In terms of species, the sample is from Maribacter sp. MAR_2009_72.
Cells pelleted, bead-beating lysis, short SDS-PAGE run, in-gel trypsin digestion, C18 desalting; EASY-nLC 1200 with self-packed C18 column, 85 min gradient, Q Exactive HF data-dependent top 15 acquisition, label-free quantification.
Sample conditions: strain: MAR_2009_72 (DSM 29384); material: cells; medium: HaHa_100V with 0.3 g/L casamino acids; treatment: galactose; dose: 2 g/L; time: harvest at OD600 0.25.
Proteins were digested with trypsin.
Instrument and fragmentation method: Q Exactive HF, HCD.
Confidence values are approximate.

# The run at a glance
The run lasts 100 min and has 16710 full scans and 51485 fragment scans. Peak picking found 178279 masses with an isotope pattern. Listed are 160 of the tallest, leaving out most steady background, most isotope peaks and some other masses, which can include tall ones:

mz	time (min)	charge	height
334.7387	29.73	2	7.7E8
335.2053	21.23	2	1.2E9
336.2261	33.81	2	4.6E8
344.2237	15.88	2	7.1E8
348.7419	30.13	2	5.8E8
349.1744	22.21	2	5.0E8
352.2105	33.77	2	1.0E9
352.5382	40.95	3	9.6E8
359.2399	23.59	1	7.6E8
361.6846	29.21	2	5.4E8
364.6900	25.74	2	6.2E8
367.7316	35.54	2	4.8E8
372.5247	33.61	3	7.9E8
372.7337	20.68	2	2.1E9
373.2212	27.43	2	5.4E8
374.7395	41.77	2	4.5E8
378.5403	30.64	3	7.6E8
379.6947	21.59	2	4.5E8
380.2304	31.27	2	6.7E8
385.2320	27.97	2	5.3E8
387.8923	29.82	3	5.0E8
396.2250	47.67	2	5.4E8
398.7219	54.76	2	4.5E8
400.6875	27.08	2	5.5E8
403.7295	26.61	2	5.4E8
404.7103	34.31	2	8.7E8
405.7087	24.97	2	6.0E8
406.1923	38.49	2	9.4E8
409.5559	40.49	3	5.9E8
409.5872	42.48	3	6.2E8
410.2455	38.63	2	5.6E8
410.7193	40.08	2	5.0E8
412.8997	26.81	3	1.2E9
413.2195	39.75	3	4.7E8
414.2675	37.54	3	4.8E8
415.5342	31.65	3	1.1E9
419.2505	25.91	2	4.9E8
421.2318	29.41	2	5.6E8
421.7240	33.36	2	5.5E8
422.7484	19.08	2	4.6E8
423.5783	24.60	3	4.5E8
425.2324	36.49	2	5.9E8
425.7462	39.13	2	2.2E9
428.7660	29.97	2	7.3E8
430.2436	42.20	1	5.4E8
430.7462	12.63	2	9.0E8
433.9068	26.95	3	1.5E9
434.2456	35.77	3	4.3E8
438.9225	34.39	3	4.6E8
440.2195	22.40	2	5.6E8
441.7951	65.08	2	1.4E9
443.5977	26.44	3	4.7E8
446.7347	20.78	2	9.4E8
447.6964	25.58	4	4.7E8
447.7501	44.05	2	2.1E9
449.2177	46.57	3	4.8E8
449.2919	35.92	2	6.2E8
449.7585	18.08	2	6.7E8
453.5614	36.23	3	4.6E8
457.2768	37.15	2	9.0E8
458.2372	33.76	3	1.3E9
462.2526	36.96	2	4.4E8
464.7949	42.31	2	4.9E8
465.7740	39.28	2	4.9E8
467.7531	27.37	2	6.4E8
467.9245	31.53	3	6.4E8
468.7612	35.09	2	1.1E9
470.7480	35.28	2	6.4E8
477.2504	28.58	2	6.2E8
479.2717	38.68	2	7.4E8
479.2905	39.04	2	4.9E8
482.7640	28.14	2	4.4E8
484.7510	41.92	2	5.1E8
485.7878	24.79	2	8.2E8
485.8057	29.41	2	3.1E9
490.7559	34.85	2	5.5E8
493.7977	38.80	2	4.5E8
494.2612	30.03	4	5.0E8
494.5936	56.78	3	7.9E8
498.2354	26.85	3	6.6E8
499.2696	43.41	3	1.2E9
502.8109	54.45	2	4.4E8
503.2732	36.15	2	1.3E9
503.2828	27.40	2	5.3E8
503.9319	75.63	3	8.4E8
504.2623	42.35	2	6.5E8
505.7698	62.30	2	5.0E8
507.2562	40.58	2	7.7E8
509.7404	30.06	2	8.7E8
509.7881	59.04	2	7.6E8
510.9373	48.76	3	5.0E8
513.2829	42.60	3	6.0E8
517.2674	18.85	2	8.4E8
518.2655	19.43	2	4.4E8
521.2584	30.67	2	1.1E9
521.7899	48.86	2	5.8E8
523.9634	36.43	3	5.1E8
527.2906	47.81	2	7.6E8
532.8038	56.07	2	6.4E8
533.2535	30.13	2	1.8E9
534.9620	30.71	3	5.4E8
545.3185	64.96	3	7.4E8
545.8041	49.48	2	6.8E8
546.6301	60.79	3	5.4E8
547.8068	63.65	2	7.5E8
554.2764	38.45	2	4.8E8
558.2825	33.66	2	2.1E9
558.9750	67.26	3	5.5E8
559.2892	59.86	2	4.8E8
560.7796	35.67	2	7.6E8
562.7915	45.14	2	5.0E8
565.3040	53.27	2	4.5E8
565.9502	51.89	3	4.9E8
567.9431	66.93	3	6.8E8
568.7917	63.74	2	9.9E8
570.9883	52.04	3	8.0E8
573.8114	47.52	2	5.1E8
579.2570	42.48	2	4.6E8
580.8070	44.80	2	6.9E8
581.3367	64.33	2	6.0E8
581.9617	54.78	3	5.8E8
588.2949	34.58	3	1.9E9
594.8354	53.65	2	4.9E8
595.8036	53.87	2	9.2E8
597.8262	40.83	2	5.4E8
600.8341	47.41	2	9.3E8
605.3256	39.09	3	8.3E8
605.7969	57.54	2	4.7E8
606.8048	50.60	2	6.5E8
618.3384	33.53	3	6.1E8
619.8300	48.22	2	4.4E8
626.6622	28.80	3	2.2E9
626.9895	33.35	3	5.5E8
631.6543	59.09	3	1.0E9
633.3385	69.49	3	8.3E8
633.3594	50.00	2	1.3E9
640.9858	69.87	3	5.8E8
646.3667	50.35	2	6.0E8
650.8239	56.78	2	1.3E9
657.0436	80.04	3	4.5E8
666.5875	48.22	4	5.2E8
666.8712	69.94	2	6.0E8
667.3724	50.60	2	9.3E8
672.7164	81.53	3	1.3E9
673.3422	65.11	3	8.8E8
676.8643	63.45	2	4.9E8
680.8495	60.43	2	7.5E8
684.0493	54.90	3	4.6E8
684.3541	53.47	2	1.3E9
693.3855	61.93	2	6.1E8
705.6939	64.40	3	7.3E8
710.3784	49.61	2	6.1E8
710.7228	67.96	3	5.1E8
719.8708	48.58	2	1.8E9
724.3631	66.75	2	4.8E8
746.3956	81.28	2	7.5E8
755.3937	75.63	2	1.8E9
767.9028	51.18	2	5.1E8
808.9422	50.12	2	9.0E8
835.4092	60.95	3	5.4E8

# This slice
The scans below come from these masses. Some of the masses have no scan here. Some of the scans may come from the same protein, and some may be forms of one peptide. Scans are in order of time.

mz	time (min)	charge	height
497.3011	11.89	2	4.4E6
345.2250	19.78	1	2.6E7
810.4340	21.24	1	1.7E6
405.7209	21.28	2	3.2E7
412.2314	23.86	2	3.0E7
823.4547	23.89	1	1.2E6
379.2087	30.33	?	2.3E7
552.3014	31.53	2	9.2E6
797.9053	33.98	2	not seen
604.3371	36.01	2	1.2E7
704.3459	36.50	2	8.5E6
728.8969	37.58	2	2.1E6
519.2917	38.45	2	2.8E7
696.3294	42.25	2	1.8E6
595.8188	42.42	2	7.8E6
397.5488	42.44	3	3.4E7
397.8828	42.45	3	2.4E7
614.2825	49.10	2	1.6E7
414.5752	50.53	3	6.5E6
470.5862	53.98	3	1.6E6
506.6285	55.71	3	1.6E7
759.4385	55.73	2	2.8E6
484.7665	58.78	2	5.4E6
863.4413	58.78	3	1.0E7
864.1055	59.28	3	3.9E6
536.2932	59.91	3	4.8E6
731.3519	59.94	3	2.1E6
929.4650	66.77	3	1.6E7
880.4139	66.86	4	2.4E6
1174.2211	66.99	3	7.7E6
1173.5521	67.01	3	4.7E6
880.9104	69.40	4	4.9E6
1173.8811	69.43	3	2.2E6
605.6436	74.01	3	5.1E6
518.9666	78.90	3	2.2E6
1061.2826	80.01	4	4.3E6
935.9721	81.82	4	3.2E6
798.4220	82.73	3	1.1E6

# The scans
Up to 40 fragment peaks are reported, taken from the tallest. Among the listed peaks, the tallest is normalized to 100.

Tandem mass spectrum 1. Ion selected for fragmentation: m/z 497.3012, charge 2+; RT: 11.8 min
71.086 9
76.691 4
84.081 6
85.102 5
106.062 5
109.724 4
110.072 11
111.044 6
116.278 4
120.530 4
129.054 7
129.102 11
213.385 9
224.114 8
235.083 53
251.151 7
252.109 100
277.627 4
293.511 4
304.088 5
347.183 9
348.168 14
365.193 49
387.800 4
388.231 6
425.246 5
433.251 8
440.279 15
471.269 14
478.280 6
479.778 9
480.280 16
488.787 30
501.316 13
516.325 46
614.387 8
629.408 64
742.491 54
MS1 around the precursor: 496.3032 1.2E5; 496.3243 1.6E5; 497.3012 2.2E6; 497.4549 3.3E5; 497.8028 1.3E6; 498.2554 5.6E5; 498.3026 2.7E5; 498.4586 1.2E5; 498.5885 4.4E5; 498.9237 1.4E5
Likeliest peptide: NHLLGGVRK [0.99]
Assigned peaks: K-NH3 immonium (84.081), H immonium (110.072), y1-H2O (129.102), a2 (224.114), b2-NH3 (235.083), int. HL (251.151), b2 (252.109), b3-H2O (347.183), b3-NH3 (348.168), b3 (365.193), y8^2 (440.279), b4 (478.280), prec-NH3^2 (488.787), y5 (516.325), y6 (629.408), y7 (742.491)

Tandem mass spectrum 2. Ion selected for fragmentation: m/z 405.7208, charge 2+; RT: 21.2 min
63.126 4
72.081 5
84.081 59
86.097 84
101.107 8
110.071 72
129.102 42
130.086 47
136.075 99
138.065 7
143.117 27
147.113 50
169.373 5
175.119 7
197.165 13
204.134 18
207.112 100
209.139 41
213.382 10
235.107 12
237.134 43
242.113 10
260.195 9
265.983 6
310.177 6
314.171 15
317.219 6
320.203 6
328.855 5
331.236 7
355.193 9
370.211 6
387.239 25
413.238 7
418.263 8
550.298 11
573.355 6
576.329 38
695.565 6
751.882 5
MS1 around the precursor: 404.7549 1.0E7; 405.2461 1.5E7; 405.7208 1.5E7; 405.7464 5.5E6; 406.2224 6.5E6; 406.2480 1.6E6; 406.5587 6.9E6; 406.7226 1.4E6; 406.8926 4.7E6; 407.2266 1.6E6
Likeliest peptide: AYGTTLGK [0.85]
Assigned peaks: K-NH3 immonium (84.081), L/I immonium (86.097), K immonium (101.107), y1-H2O (129.102), y1-NH3 (130.086), Y immonium (136.075), y1 (147.113), y2 (204.134), a2 (207.112), b2 (235.107), y3 (317.219), y4 (418.263), y6 (576.329)

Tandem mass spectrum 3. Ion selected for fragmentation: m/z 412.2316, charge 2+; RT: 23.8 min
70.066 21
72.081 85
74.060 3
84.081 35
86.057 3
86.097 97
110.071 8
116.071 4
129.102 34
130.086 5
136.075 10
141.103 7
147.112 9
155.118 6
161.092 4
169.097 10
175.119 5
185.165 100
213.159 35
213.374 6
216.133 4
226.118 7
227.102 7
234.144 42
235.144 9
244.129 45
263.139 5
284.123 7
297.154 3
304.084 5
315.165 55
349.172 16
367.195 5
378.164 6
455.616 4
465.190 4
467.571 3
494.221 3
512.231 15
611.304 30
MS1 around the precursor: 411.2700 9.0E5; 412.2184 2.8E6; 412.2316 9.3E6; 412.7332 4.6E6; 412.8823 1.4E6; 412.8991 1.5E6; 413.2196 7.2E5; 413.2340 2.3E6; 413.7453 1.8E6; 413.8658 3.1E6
Likeliest peptide: VIVYDSK [0.99]
Assigned peaks: V immonium (72.081), K-NH3 immonium (84.081), L/I immonium (86.097), y1-H2O (129.102), y1-NH3 (130.086), Y immonium (136.075), y1 (147.112), a2 (185.165), b2 (213.159), y2-H2O (216.133), y2 (234.144), int. VY-CO (235.144), int. VY (263.139), y3 (349.172), int. VYD (378.164), y4-H2O (494.221), y4 (512.231), y5 (611.304)

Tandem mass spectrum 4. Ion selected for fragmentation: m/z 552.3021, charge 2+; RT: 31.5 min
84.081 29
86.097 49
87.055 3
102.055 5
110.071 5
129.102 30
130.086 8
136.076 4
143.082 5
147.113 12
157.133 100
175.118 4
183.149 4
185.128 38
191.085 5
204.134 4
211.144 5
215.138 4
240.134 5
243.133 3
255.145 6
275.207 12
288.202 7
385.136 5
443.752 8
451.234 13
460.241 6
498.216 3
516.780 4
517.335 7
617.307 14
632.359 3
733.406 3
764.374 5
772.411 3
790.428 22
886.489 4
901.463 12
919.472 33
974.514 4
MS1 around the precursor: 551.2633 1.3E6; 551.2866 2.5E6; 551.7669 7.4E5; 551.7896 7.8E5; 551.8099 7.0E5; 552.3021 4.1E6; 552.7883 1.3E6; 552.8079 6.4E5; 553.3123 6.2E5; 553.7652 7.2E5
Likeliest peptide: AIEGTDLEKK [0.99]
Assigned peaks: K-NH3 immonium (84.081), L/I immonium (86.097), E immonium (102.055), y1-H2O (129.102), y1-NH3 (130.086), y1 (147.113), a2 (157.133), b2 (185.128), int. IE-CO (215.138), int. IE (243.133), y2 (275.207), y8-H2O^2 (451.234), y8^2 (460.241), y9^2 (516.780), y4 (517.335), y5 (632.359), y6 (733.406), y7 (790.428), y8-H2O (901.463), y8 (919.472)

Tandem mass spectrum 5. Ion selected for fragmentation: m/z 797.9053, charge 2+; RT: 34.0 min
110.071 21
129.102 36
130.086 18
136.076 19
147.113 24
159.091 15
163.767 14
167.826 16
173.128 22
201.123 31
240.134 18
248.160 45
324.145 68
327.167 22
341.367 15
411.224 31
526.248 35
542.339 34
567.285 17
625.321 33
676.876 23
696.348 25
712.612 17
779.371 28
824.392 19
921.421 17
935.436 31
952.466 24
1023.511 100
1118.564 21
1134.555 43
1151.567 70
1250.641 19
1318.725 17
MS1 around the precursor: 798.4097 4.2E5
Likeliest peptide: LSGSVQAQQAVDYTK [0.99]
Assigned peaks: y1-H2O (129.102), y1-NH3 (130.086), Y immonium (136.076), y1 (147.113), a2 (173.128), b2 (201.123), b3-H2O (240.134), y2 (248.160), b4-H2O (327.167), y3 (411.224), y4 (526.248), y10-H2O^2 (567.285), y5 (625.321), y6 (696.348), y8-NH3 (935.436), y8 (952.466), y9 (1023.511), y10-NH3 (1134.555), y10 (1151.567), y11 (1250.641)

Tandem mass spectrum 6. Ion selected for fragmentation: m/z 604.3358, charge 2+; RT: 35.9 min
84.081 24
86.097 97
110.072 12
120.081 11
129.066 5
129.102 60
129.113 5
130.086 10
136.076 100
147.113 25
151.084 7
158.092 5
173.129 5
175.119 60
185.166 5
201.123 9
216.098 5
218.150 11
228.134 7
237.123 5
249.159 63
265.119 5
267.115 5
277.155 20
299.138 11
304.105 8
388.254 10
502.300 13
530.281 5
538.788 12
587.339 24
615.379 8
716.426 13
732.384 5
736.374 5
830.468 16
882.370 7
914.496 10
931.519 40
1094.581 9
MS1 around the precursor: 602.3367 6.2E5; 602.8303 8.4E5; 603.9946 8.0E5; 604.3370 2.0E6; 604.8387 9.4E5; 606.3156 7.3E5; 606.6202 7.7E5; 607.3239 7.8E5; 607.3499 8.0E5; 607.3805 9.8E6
Likeliest peptide: IYTNTINGLAK [0.99]
Assigned peaks: K-NH3 immonium (84.081), L/I immonium (86.097), y1-H2O (129.102), y1-NH3 (130.086), Y immonium (136.076), y1 (147.113), y2-NH3 (201.123), int. TN (216.098), y2 (218.150), int. IN (228.134), int. YT-CO (237.123), a2 (249.159), int. YT (265.119), b2 (277.155), y4 (388.254), y5 (502.300), y10-H2O^2 (538.788), y6 (615.379), y7 (716.426), y8 (830.468), y9-NH3 (914.496), y9 (931.519), y10 (1094.581)

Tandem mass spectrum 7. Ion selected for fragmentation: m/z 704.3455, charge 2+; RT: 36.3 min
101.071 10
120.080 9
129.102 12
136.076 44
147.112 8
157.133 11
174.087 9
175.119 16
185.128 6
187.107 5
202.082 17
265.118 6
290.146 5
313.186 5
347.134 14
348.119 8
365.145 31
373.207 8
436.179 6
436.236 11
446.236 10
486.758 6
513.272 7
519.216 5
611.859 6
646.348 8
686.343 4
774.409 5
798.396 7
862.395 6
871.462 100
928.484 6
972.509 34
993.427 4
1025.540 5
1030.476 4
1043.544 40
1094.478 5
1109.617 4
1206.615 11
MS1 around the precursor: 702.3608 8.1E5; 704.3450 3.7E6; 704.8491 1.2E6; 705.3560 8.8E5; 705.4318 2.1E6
Likeliest peptide: NSYATPQSLGVDR [0.99]
Assigned peaks: Q immonium (101.071), Y immonium (136.076), a2 (174.087), y1 (175.119), b2 (202.082), y2 (290.146), b3-H2O (347.134), b3-NH3 (348.119), b3 (365.145), b4 (436.179), y8^2 (436.236), y4 (446.236), y9^2 (486.758), y10-H2O^2 (513.272), b5-H2O (519.216), y6 (646.348), y7 (774.409), y8 (871.462), y9 (972.509), y10-H2O (1025.540), y10 (1043.544), y11 (1206.615)

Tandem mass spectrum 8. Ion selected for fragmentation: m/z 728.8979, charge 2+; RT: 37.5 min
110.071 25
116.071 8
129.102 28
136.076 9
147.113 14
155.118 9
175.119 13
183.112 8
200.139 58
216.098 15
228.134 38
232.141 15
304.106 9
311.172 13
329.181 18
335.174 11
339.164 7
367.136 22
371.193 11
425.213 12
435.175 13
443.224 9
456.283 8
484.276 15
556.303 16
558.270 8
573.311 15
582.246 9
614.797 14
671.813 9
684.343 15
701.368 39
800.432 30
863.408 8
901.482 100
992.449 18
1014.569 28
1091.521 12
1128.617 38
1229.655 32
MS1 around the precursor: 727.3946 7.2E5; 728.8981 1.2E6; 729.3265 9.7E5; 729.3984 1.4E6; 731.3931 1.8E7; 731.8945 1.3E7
Likeliest peptide: NLTNITVQQNVGR [0.99]
Assigned peaks: y1 (175.119), a2 (200.139), int. TN (216.098), b2 (228.134), y2 (232.141), b3-H2O (311.172), b3 (329.181), b4-H2O (425.213), b4 (443.224), b5 (556.303), y5 (573.311), y6-NH3 (684.343), y6 (701.368), y7 (800.432), y8 (901.482), y9 (1014.569), y10 (1128.617), y11 (1229.655)

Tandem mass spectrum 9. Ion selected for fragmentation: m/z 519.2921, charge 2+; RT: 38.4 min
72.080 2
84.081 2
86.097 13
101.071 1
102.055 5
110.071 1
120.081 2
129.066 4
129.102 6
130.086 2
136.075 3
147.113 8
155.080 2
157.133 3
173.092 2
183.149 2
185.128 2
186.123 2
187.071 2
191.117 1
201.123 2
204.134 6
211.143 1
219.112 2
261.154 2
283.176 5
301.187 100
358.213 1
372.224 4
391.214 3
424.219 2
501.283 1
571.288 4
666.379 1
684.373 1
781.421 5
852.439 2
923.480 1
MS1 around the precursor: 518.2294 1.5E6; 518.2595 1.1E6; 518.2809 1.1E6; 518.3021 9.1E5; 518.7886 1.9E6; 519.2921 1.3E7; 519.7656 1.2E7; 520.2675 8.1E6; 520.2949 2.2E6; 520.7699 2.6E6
Likeliest peptide: IAGETISFAK with an M+1 precursor [0.90]
Assigned peaks: K-NH3 immonium (84.081), L/I immonium (86.097), E immonium (102.055), F immonium (120.081), y1-H2O (129.102), y1-NH3 (130.086), y1 (147.113), a2 (157.133), b2 (185.128), y2-NH3 (201.123), y6 (666.379), y8 (852.439), y9 (923.480)

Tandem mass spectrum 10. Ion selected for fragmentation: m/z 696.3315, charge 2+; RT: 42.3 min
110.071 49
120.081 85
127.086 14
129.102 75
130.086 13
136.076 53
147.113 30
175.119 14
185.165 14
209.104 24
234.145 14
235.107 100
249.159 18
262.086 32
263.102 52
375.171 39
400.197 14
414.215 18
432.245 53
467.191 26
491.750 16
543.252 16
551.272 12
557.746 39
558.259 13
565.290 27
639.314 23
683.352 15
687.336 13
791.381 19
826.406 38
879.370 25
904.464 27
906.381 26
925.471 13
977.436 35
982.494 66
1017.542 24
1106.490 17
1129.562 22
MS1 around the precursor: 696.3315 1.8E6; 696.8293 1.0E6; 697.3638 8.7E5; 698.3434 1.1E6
Likeliest peptide: VWNITEGSQDDK [0.60]
Assigned peaks: y1-H2O (129.102), y1-NH3 (130.086), y1 (147.113), b3 (400.197), y8 (879.370), y10 (1106.490)

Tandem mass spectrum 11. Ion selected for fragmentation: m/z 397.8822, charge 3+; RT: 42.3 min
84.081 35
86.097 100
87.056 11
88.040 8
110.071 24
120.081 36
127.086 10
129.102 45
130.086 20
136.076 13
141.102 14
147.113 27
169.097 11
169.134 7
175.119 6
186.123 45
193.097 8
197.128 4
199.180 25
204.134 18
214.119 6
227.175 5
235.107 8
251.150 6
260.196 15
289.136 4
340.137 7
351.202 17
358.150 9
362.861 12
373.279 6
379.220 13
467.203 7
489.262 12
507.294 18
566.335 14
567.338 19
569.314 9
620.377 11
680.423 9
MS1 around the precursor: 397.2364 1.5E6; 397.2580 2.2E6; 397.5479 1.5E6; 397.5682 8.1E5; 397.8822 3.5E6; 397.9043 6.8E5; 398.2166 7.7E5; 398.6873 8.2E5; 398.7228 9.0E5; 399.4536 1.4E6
Likeliest peptide: NVGYHLGVFGK with an M+1 precursor [0.99]
Assigned peaks: K-NH3 immonium (84.081), L/I immonium (86.097), a1 (87.056), H immonium (110.071), F immonium (120.081), y1-H2O (129.102), y1-NH3 (130.086), Y immonium (136.076), y1 (147.113), a2 (186.123), y2 (204.134), b2 (214.119), int. HL (251.150), y3 (351.202), int. GYH (358.150), y7^2 (379.220), y9^2 (489.262), y5 (507.294), y6 (620.377)

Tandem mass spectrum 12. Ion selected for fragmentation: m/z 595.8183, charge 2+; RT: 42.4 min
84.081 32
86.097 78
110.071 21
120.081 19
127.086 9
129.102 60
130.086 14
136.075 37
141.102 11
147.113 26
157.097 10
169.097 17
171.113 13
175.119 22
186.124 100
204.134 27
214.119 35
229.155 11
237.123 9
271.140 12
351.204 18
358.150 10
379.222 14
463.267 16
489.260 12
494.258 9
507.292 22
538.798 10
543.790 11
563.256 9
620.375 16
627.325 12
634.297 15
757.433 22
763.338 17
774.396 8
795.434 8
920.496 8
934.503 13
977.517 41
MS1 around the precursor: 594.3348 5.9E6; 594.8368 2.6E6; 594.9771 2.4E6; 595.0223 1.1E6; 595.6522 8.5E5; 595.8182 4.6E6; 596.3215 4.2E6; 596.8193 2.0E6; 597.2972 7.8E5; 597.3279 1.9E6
Likeliest peptide: NVGYHLGVFGK [0.99]
Assigned peaks: K-NH3 immonium (84.081), L/I immonium (86.097), H immonium (110.071), F immonium (120.081), y1-H2O (129.102), y1-NH3 (130.086), Y immonium (136.075), y1 (147.113), int. VG (157.097), int. LG (171.113), a2 (186.124), y2 (204.134), b2 (214.119), b3 (271.140), y3 (351.204), int. GYH (358.150), y7^2 (379.222), y9^2 (489.260), b9^2 (494.258), y5 (507.292), y10^2 (538.798), y6 (620.375), y7 (757.433), y8 (920.496), y9 (977.517)

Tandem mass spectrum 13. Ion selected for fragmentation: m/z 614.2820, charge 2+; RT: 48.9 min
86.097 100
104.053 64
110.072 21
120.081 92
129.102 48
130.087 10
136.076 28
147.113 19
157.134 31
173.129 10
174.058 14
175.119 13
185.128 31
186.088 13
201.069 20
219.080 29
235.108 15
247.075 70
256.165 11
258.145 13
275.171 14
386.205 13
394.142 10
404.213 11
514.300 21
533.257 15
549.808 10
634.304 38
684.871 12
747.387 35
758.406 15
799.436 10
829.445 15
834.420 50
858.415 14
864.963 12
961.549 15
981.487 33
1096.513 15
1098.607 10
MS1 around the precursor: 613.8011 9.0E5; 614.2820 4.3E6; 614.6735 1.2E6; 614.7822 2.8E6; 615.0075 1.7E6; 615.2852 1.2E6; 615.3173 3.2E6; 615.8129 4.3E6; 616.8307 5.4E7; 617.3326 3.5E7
Likeliest peptide: MDFSLTEEQK [0.99]
Assigned peaks: L/I immonium (86.097), M immonium (104.053), F immonium (120.081), y1-H2O (129.102), y1-NH3 (130.087), y1 (147.113), a2 (219.080), int. FS (235.108), b2 (247.075), y2-NH3 (258.145), y2 (275.171), y3-H2O (386.205), b3 (394.142), y3 (404.213), y4 (533.257), y5 (634.304), y6 (747.387), y7 (834.420), y8 (981.487), y9 (1096.513)

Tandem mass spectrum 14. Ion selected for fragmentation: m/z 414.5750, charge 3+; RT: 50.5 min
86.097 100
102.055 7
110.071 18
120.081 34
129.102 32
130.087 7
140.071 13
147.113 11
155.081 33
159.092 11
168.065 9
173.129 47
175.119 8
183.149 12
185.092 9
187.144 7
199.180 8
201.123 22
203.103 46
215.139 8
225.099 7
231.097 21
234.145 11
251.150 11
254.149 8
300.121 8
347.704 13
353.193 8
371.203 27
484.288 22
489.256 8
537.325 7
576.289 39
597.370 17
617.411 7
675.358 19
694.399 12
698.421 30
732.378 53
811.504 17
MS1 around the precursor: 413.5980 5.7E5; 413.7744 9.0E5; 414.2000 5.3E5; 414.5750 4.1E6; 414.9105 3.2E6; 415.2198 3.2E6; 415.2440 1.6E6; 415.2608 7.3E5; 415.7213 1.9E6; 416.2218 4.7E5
Likeliest peptide: TESLLTLIHSK [0.99]
Assigned peaks: L/I immonium (86.097), E immonium (102.055), H immonium (110.071), y1-H2O (129.102), y1-NH3 (130.087), y1 (147.113), int. SL-CO (173.129), int. LT-CO (187.144), int. SL (201.123), a2 (203.103), int. LT (215.139), int. HS (225.099), b2 (231.097), y2 (234.145), int. IH (251.150), b3-H2O (300.121), y3-H2O (353.193), y3 (371.203), y4 (484.288), y5 (597.370), y6 (698.421), y7 (811.504)

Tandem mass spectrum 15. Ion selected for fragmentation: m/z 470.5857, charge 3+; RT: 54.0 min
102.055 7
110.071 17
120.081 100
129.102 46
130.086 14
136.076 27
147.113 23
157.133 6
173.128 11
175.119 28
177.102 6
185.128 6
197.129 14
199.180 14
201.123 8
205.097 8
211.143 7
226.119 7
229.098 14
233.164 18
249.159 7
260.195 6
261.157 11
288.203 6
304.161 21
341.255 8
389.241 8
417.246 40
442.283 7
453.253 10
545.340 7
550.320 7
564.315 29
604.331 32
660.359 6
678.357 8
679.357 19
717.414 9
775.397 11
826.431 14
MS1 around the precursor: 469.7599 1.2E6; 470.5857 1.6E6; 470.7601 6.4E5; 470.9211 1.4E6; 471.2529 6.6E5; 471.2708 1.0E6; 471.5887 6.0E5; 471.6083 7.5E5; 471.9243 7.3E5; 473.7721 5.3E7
Likeliest peptide: KVIGFDDAFIER [0.99]
Assigned peaks: E immonium (102.055), F immonium (120.081), y1 (175.119), b2-NH3 (211.143), y2 (304.161), b3 (341.255), y3 (417.246), b5 (545.340), y4 (564.315), b7 (775.397)

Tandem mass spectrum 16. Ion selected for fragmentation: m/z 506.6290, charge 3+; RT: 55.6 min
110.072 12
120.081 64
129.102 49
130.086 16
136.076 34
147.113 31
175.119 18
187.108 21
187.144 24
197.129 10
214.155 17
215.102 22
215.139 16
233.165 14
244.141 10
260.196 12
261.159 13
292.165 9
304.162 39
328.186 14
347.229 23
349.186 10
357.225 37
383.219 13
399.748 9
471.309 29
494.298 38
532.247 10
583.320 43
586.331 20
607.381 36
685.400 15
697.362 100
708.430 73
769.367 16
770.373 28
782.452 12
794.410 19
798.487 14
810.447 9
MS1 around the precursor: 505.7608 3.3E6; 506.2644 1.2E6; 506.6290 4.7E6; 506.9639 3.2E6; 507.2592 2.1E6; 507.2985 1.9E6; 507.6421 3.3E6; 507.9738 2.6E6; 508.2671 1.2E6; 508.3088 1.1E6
Likeliest peptide: SRLPENITLFSLK [0.99]
Assigned peaks: F immonium (120.081), y1-H2O (129.102), y1-NH3 (130.086), y1 (147.113), int. IT-CO (187.144), int. IT-H2O (197.129), int. IT (215.139), int. LF-CO (233.165), b2 (244.141), y2 (260.196), int. LF (261.159), b5^2 (292.165), y3 (347.229), b6^2 (349.186), b3 (357.225), y4 (494.298), b5 (583.320), b10^2 (586.331), y5 (607.381), b6 (697.362), y6 (708.430), a7 (782.452), b7 (810.447)

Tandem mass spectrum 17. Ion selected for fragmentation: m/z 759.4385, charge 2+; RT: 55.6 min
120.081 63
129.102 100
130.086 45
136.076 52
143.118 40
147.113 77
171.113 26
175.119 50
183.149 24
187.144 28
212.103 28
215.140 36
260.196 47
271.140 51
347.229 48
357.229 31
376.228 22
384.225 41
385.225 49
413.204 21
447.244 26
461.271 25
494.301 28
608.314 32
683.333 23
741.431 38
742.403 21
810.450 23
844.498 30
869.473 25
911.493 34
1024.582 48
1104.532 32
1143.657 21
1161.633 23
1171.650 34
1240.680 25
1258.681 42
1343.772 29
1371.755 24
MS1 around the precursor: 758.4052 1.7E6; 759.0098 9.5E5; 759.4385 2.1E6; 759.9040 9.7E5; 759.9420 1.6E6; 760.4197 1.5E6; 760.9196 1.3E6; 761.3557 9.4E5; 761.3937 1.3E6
Same neutral mass as scan 16, at another charge and at about the same time. The peaks in common include scan 16's b3, b7, y1, y2, y3 and y4.
Likeliest peptide: SRLPENITLFSLK [0.99]
Assigned peaks: F immonium (120.081), y1-H2O (129.102), y1-NH3 (130.086), y1 (147.113), int. IT-CO (187.144), int. IT (215.140), y2 (260.196), y3 (347.229), b3 (357.229), b8-H2O^2 (447.244), y4 (494.301), b7 (810.450), b8 (911.493), b9 (1024.582), y10-H2O (1143.657), b10 (1171.650), b11-H2O (1240.680), b11 (1258.681), a12 (1343.772), b12 (1371.755)

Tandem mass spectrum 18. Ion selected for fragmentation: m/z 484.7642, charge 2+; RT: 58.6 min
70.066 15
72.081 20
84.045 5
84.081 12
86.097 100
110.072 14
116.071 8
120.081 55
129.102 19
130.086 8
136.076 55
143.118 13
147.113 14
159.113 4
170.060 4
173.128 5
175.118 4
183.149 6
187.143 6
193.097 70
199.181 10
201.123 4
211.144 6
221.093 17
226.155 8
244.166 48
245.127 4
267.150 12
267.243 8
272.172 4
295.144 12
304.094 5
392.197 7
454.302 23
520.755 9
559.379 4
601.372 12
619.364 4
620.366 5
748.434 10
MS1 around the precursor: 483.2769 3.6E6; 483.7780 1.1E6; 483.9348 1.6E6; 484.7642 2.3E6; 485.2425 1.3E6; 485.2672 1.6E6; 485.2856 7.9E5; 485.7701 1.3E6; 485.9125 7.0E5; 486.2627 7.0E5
Likeliest peptide: GYFFPLPK [0.99]
Assigned peaks: P immonium (70.066), K-NH3 immonium (84.081), L/I immonium (86.097), F immonium (120.081), y1-H2O (129.102), y1-NH3 (130.086), Y immonium (136.076), y1 (147.113), int. PL-CO (183.149), a2 (193.097), int. PL (211.144), b2 (221.093), y2-H2O (226.155), y2 (244.166), int. FP (245.127), int. FF-CO (267.150), int. FF (295.144), int. FFP (392.197), y4 (454.302), y5 (601.372), y6 (748.434)

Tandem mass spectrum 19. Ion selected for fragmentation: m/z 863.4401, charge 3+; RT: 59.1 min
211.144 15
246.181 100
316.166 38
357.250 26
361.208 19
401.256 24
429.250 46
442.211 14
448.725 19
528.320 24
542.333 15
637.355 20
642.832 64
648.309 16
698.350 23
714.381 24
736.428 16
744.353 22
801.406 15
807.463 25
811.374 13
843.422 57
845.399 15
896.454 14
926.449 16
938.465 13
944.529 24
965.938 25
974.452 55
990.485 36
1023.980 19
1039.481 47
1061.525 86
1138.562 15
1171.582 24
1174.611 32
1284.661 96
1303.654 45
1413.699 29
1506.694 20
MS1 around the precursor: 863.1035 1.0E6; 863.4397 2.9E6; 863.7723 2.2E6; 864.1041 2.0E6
Likeliest peptide: IPAFIVPMVNPDNNQHSPNENLK [0.90]
Assigned peaks: b2 (211.144), a4 (401.256), b4 (429.250), b5 (542.333), y6 (714.381), y7 (801.406), y8 (938.465), y17-NH3^2 (965.938), y17^2 (974.452), y18^2 (1023.980), y13 (1506.694)
Probably mixed in: KANLSDDVFAIEPNEHAVYLDVK, 3+, precursor 863.11. Ions: y2 (246.181), y3 (361.208), y5 (637.355), y6 (736.428), b7 (744.353), y7 (807.463), b8 (843.422), b9 (990.485), b10 (1061.525), b11 (1174.611), y11 (1284.661), b12 (1303.654), y12 (1413.699)

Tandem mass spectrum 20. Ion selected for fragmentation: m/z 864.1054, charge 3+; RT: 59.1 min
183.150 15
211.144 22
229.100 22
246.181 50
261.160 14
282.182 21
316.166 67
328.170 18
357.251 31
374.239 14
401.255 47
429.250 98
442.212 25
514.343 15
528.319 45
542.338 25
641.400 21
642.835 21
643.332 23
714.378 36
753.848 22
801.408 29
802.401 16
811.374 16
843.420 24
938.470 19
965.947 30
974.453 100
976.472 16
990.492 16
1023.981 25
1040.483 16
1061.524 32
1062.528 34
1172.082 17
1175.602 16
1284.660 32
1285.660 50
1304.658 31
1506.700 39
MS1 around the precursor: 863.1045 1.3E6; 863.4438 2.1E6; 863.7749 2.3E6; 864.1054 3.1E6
Likeliest peptide: IPAFIVPMVNPDNNQHSPNENLK with an M+2 precursor [0.90]
Assigned peaks: a2 (183.150), b2 (211.144), int. PM (229.100), int. FI (261.160), b3 (282.182), int. PAF (316.166), int. VPM (328.170), y3 (374.239), a4 (401.255), b4 (429.250), int. PMVN (442.212), int. PAFIV (528.319), b5 (542.338), b6 (641.400), y6 (714.378), y13^2 (753.848), y7 (801.408), y8 (938.470), y17-NH3^2 (965.947), y17^2 (974.453), y18^2 (1023.981), y13 (1506.700)

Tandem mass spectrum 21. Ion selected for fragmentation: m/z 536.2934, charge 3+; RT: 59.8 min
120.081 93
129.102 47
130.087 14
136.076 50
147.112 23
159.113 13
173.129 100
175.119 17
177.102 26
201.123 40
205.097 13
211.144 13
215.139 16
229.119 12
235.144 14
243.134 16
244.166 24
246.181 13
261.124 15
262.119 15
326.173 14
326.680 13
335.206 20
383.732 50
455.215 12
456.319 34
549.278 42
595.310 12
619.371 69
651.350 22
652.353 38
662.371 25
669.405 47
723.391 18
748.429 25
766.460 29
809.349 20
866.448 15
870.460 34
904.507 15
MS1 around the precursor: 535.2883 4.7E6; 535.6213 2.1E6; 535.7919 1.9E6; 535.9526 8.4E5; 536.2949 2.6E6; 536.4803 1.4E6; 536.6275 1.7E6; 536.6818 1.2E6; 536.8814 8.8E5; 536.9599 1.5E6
Likeliest peptide: ELSPVSPMPPGLLNR [0.80]
Assigned peaks: y1 (175.119), a2 (215.139), b2 (243.134), y6^2 (335.206), y7^2 (383.732), b6-H2O (595.310), y6 (669.405), y7 (766.460)

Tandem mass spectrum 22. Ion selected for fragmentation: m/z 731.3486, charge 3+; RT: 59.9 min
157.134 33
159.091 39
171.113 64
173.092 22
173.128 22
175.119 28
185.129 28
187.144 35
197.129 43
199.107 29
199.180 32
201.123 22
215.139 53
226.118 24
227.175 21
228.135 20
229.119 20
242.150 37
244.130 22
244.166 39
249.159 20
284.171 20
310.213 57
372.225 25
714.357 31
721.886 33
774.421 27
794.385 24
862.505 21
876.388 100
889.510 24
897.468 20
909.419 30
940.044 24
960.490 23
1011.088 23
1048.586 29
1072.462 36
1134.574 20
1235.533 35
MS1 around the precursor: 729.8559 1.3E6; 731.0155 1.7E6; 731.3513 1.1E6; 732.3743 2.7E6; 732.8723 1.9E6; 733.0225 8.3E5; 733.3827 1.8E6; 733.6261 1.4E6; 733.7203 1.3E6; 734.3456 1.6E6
Likeliest peptide: none found

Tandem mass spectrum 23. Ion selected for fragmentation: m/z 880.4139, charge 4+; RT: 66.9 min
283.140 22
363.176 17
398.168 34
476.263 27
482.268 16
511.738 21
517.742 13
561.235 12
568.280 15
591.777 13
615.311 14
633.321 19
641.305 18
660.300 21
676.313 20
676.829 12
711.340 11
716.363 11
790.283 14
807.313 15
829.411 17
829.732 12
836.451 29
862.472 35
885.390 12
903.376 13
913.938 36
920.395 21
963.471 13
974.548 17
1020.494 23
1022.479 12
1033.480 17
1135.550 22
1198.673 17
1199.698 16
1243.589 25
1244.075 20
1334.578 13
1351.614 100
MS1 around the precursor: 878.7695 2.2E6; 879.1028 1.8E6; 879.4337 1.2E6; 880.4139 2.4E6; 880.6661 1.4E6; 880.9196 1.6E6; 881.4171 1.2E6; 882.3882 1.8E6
Likeliest peptide: VDENGEYILPGQDYVPQHIPLQQDEEELNH [0.60]
Assigned peaks: int. PGQ (283.140), int. PQH (363.176), int. PGQD (398.168), int. PQHI (476.263), int. PGQDY (561.235), int. PGQDYV (660.300), y11^2 (676.313), b7-NH3 (790.283), b7 (807.313), b8-NH3 (903.376), y15^2 (913.938), b8 (920.395), y16^2 (963.471), b9 (1033.480), y21^2 (1243.589), y11-NH3 (1334.578), y11 (1351.614)

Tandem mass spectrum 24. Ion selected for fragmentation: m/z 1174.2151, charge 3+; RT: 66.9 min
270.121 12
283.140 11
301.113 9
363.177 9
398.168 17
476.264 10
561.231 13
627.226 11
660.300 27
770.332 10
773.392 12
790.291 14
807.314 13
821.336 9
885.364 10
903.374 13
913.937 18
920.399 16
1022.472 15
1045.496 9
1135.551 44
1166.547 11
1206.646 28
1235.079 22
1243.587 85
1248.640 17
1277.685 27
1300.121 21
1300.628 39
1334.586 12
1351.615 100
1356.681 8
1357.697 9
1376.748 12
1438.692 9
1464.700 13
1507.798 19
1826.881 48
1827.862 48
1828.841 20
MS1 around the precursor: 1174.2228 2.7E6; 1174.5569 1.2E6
Likeliest peptide: VDENGEYILPGQDYVPQHIPLQQDEEELNH with an M+2 precursor [0.90]
Assigned peaks: y2 (270.121), int. PGQ (283.140), int. ENG (301.113), int. PQH (363.177), int. PGQD (398.168), int. PQHI (476.264), int. PGQDY (561.231), b6-NH3 (627.226), int. PGQDYV (660.300), y6 (770.332), b7-NH3 (790.291), b7 (807.314), y7 (885.364), b8-NH3 (903.374), y15^2 (913.937), b8 (920.399), y19^2 (1166.547), y21-NH3^2 (1235.079), y21^2 (1243.587), y22^2 (1300.121), y22^2 iso1 (1300.628), y11-NH3 (1334.586), y11 (1351.615), y23^2 (1356.681), y12 (1464.700), y15 (1826.881)

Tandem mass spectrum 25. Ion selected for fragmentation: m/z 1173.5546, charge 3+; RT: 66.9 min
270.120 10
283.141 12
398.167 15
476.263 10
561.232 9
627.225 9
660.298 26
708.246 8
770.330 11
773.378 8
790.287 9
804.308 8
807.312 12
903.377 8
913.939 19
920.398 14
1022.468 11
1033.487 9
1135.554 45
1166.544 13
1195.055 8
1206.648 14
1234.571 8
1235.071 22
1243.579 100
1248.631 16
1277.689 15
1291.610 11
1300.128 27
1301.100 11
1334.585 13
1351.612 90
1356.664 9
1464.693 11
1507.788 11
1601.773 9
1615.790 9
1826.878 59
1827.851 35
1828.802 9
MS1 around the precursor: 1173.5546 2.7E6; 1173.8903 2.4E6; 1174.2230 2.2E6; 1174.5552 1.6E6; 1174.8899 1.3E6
Likeliest peptide: VDENGEYILPGQDYVPQHIPLQQDEEELNH [0.90]
Assigned peaks: y2 (270.120), int. PGQ (283.141), int. PGQD (398.167), int. PQHI (476.263), int. PGQDY (561.232), b6-NH3 (627.225), int. PGQDYV (660.298), y6 (770.330), b7-NH3 (790.287), b7 (807.312), b8-NH3 (903.377), y15^2 (913.939), b8 (920.398), b9 (1033.487), y19^2 (1166.544), y20^2 (1195.055), y21-H2O^2 (1234.571), y21-NH3^2 (1235.071), y21^2 (1243.579), y22-NH3^2 (1291.610), y22^2 (1300.128), y11-NH3 (1334.585), y11 (1351.612), y23^2 (1356.664), y12 (1464.693), y15 (1826.878)

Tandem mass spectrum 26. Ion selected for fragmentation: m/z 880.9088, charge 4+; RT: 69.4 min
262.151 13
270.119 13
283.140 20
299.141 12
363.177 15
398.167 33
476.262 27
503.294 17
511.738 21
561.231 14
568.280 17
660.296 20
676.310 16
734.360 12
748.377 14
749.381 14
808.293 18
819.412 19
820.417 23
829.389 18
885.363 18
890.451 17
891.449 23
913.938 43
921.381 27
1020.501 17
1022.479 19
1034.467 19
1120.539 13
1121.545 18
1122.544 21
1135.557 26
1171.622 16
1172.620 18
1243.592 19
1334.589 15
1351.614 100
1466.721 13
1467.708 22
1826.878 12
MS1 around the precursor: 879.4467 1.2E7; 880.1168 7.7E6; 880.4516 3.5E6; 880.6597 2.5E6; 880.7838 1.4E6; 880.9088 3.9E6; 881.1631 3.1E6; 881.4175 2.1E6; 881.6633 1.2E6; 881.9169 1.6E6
Likeliest peptide: VDEN(+0.98)GEYILPGQDYVPQHIPLQQDEEELNH with an M+1 precursor [0.60]
Assigned peaks: y2 (270.119), int. PGQ (283.140), int. PQH (363.177), int. PGQD (398.167), int. PQHI (476.262), int. PGQDY (561.231), int. PGQDYV (660.296), y11^2 (676.310), b7 (808.293), y21^3 (829.389), y7 (885.363), y15^2 (913.938), b8 (921.381), b9 (1034.467), y21^2 (1243.592), y11-NH3 (1334.589), y11 (1351.614), y15 (1826.878)

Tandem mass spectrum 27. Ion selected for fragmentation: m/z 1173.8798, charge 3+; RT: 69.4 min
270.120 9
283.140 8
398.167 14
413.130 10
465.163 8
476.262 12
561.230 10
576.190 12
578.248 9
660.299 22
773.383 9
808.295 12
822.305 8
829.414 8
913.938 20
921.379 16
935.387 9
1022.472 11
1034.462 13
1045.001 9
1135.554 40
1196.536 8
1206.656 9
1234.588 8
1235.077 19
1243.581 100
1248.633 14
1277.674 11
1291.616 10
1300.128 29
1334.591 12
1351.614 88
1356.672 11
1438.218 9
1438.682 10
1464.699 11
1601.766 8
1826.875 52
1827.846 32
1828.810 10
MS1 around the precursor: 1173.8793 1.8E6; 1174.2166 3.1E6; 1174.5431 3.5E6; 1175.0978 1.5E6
Compared with scan 25, this peptide measures about 0.98 Da heavier. Shared peaks include that scan's y2, y11, y12, y15, y15^2, y21^2, y22^2 and y23^2. Moved by the same mass: that scan's b7 to 808.295, b8 to 921.379, b9 to 1034.462.
Likeliest peptide: VDEN(+0.98)GEYILPGQDYVPQHIPLQQDEEELNH [0.80]
Assigned peaks: y2 (270.120), int. PGQ (283.140), int. PGQD (398.167), int. N(+0.98)GEY (465.163), int. PQHI (476.262), int. PGQDY (561.230), int. PGQDYV (660.299), b7 (808.295), y15^2 (913.938), b8 (921.379), b9 (1034.462), y17^2 (1045.001), y21-H2O^2 (1234.588), y21-NH3^2 (1235.077), y21^2 (1243.581), y22-NH3^2 (1291.616), y22^2 (1300.128), y11-NH3 (1334.591), y11 (1351.614), y23^2 (1356.672), y24^2 (1438.218), y12 (1464.699), y13 (1601.766), y15 (1826.875)

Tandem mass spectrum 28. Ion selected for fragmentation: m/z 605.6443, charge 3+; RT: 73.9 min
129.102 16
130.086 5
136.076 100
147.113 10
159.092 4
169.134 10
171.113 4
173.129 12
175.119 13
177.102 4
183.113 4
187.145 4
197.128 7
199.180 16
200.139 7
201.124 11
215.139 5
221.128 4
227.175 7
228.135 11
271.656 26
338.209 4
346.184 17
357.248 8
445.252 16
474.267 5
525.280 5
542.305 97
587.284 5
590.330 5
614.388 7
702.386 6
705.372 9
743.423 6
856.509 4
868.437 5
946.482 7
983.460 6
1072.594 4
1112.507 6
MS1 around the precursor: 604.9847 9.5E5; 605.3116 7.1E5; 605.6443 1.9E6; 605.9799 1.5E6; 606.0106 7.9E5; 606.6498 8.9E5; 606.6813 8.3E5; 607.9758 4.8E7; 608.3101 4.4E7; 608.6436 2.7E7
Likeliest peptide: LFFVMPNGEVKQYDK [0.45]; GIGHTEFKDSSLGEIPK [0.15]
Different peptides fit this precursor.
Assigned peaks for the leading candidate: y1-H2O (129.102), y1-NH3 (130.086), Y immonium (136.076), y1 (147.113)

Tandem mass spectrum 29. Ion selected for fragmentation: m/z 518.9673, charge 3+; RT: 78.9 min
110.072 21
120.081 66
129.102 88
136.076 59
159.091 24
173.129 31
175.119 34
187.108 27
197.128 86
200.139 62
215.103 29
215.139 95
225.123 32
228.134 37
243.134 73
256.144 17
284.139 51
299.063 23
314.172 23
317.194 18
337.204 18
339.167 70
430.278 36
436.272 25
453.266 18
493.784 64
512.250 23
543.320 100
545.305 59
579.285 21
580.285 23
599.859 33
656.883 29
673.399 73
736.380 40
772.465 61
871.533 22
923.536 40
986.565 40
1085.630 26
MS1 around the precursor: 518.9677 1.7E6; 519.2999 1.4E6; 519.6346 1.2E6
Likeliest peptide: ELNIVDVVKDIAAR [0.99]
Assigned peaks: y1 (175.119), int. VD-CO (187.108), int. LN-CO (200.139), int. VD (215.103), a2 (215.139), b2-H2O (225.123), int. LN (228.134), b2 (243.134), int. VDV (314.172), y3 (317.194), y6^2 (337.204), b3-H2O (339.167), y4 (430.278), y8^2 (436.272), y9^2 (493.784), y10^2 (543.320), y5 (545.305), y11^2 (599.859), y12^2 (656.883), y6 (673.399), y7 (772.465), y8 (871.533), y9 (986.565), y10 (1085.630)

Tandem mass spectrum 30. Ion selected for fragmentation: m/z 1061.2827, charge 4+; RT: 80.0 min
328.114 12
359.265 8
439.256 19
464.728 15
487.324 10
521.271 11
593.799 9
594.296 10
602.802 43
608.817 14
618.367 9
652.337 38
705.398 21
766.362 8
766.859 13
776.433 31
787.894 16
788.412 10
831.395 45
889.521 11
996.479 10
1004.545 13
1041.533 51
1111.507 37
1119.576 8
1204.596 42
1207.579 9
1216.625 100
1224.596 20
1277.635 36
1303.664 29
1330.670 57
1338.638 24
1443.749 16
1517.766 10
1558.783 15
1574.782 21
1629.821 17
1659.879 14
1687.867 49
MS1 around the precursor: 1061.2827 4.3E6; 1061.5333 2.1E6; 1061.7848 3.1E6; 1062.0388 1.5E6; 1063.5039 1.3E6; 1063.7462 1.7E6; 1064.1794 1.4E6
Likeliest peptide: RSISASNDPLYVVDGIPLIDGPNSMADINPDDIASMQVLK with an M+1 precursor [0.90]; RSISASNDPLYVVDGIPLIDGPN(+0.98)SMADINPDDIASMQVLK [0.05]
Either deamidation, or the instrument picked a heavier isotope.
Assigned peaks for the leading candidate: int. PDD (328.114), y3 (359.265), int. PLID (439.256), b9^2 (464.728), y4 (487.324), b10^2 (521.271), b11-H2O^2 (593.799), b11-H2O^2 iso1 (594.296), b11^2 (602.802), y11^2 (608.817), y5 (618.367), b12^2 (652.337), y6 (705.398), y7 (776.433), b15^2 (787.894), b8 (831.395), y8 (889.521), y9 (1004.545), b10 (1041.533), y10 (1119.576), b11 (1204.596), y11 (1216.625), y24^2 (1277.635), b12 (1303.664), y12 (1330.670), y13 (1443.749), b14 (1517.766), y14 (1558.783), b15 (1574.782), y15 (1629.821), a16 (1659.879), b16 (1687.867)

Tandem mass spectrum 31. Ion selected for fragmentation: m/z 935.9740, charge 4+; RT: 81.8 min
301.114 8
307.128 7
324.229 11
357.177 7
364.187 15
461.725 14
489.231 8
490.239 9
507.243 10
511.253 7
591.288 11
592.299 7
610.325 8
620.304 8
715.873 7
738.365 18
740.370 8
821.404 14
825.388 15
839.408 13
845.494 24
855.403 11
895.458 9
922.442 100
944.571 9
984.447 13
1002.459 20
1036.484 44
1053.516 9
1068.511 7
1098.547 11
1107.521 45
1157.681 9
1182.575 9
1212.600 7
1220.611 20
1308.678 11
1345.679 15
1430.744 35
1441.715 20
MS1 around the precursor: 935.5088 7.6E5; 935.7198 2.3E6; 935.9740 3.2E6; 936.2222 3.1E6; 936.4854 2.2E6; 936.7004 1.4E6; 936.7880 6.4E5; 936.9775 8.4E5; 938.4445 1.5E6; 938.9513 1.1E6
Likeliest peptide: ITGSVDNPNFDGLLTLDNAGIAVPYLNVDYSFAPR with an M+2 precursor [0.40]; ITGSVDNPNFDGLLTLDN(+0.98)AGIAVPYLNVDYSFAPR with an M+1 precursor [0.10]
Either deamidation, or the instrument picked a heavier isotope.
Assigned peaks for the leading candidate: y6 (740.370), y7 (855.403), y9 (1068.511), y12 (1441.715)

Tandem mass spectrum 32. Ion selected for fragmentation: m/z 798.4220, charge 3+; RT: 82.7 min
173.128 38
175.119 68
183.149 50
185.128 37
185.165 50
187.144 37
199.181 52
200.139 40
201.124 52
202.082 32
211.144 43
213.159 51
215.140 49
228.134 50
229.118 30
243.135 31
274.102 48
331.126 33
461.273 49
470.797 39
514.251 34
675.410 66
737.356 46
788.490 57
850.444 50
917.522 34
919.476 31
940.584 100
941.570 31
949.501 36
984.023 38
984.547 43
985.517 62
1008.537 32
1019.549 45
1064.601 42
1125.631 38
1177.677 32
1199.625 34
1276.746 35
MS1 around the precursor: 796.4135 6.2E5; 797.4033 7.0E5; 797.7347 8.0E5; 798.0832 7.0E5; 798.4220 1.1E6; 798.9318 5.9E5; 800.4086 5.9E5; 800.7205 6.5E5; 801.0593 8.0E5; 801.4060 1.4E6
Likeliest peptide: DSQVDQNNTIVIFEITLSNLK with an M+2 precursor [0.85]
Assigned peaks: b3 (331.126), y4 (461.273), y6 (675.410), y7 (788.490), y8 (917.522), y9 (1064.601), y10 (1177.677), y11 (1276.746)

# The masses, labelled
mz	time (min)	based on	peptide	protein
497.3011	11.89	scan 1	NHLLGGVRK	-
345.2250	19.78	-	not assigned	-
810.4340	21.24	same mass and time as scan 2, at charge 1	AYGTTLGK	-
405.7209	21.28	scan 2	AYGTTLGK	-
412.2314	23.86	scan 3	VIVYDSK	-
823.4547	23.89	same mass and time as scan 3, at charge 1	VIVYDSK	-
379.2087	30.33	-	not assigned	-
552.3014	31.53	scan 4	AIEGTDLEKK	-
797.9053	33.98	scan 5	LSGSVQAQQAVDYTK	-
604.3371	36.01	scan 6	IYTNTINGLAK	-
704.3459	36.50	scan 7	NSYATPQSLGVDR	-
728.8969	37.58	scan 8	NLTNITVQQNVGR	-
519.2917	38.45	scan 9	IAGETISFAK with an M+1 precursor	-
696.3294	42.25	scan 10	VWNITEGSQDDK (uncertain)	-
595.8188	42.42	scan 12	NVGYHLGVFGK	-
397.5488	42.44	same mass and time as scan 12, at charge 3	NVGYHLGVFGK	-
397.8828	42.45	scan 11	NVGYHLGVFGK with an M+1 precursor	-
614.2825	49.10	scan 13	MDFSLTEEQK	-
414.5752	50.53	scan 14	TESLLTLIHSK	-
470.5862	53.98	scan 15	KVIGFDDAFIER	-
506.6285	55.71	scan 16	SRLPENITLFSLK	-
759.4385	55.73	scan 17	SRLPENITLFSLK	-
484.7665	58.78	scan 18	GYFFPLPK	-
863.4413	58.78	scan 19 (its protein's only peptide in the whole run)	IPAFIVPMVNPDNNQHSPNENLK	Acetylornithine deacetylase/Succinyl-diaminopimelate desuccinylase (A0ABY0U2C1) (rests on one peptide)
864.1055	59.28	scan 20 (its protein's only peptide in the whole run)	IPAFIVPMVNPDNNQHSPNENLK with an M+2 precursor	Acetylornithine deacetylase/Succinyl-diaminopimelate desuccinylase (A0ABY0U2C1) (rests on one peptide)
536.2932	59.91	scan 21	ELSPVSPMPPGLLNR (uncertain)	-
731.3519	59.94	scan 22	not assigned	-
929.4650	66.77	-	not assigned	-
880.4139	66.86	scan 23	VDENGEYILPGQDYVPQHIPLQQDEEELNH (uncertain)	-
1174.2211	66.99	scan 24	VDENGEYILPGQDYVPQHIPLQQDEEELNH with an M+2 precursor	-
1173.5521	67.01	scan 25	VDENGEYILPGQDYVPQHIPLQQDEEELNH	-
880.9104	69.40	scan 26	VDEN(+0.98)GEYILPGQDYVPQHIPLQQDEEELNH with an M+1 precursor (uncertain)	-
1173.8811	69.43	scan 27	VDEN(+0.98)GEYILPGQDYVPQHIPLQQDEEELNH (uncertain)	-
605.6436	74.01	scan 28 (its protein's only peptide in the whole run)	LFFVMPNGEVKQYDK (only a guess)	Omega-amidase YafV (A0A223V606), if the peptide is right (rests on one peptide)
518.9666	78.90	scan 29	ELNIVDVVKDIAAR	-
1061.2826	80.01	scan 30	RSISASNDPLYVVDGIPLIDGPNSMADINPDDIASMQVLK with an M+1 precursor	-
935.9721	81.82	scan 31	ITGSVDNPNFDGLLTLDNAGIAVPYLNVDYSFAPR with an M+2 precursor (only a guess)	-
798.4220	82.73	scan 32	DSQVDQNNTIVIFEITLSNLK with an M+2 precursor	-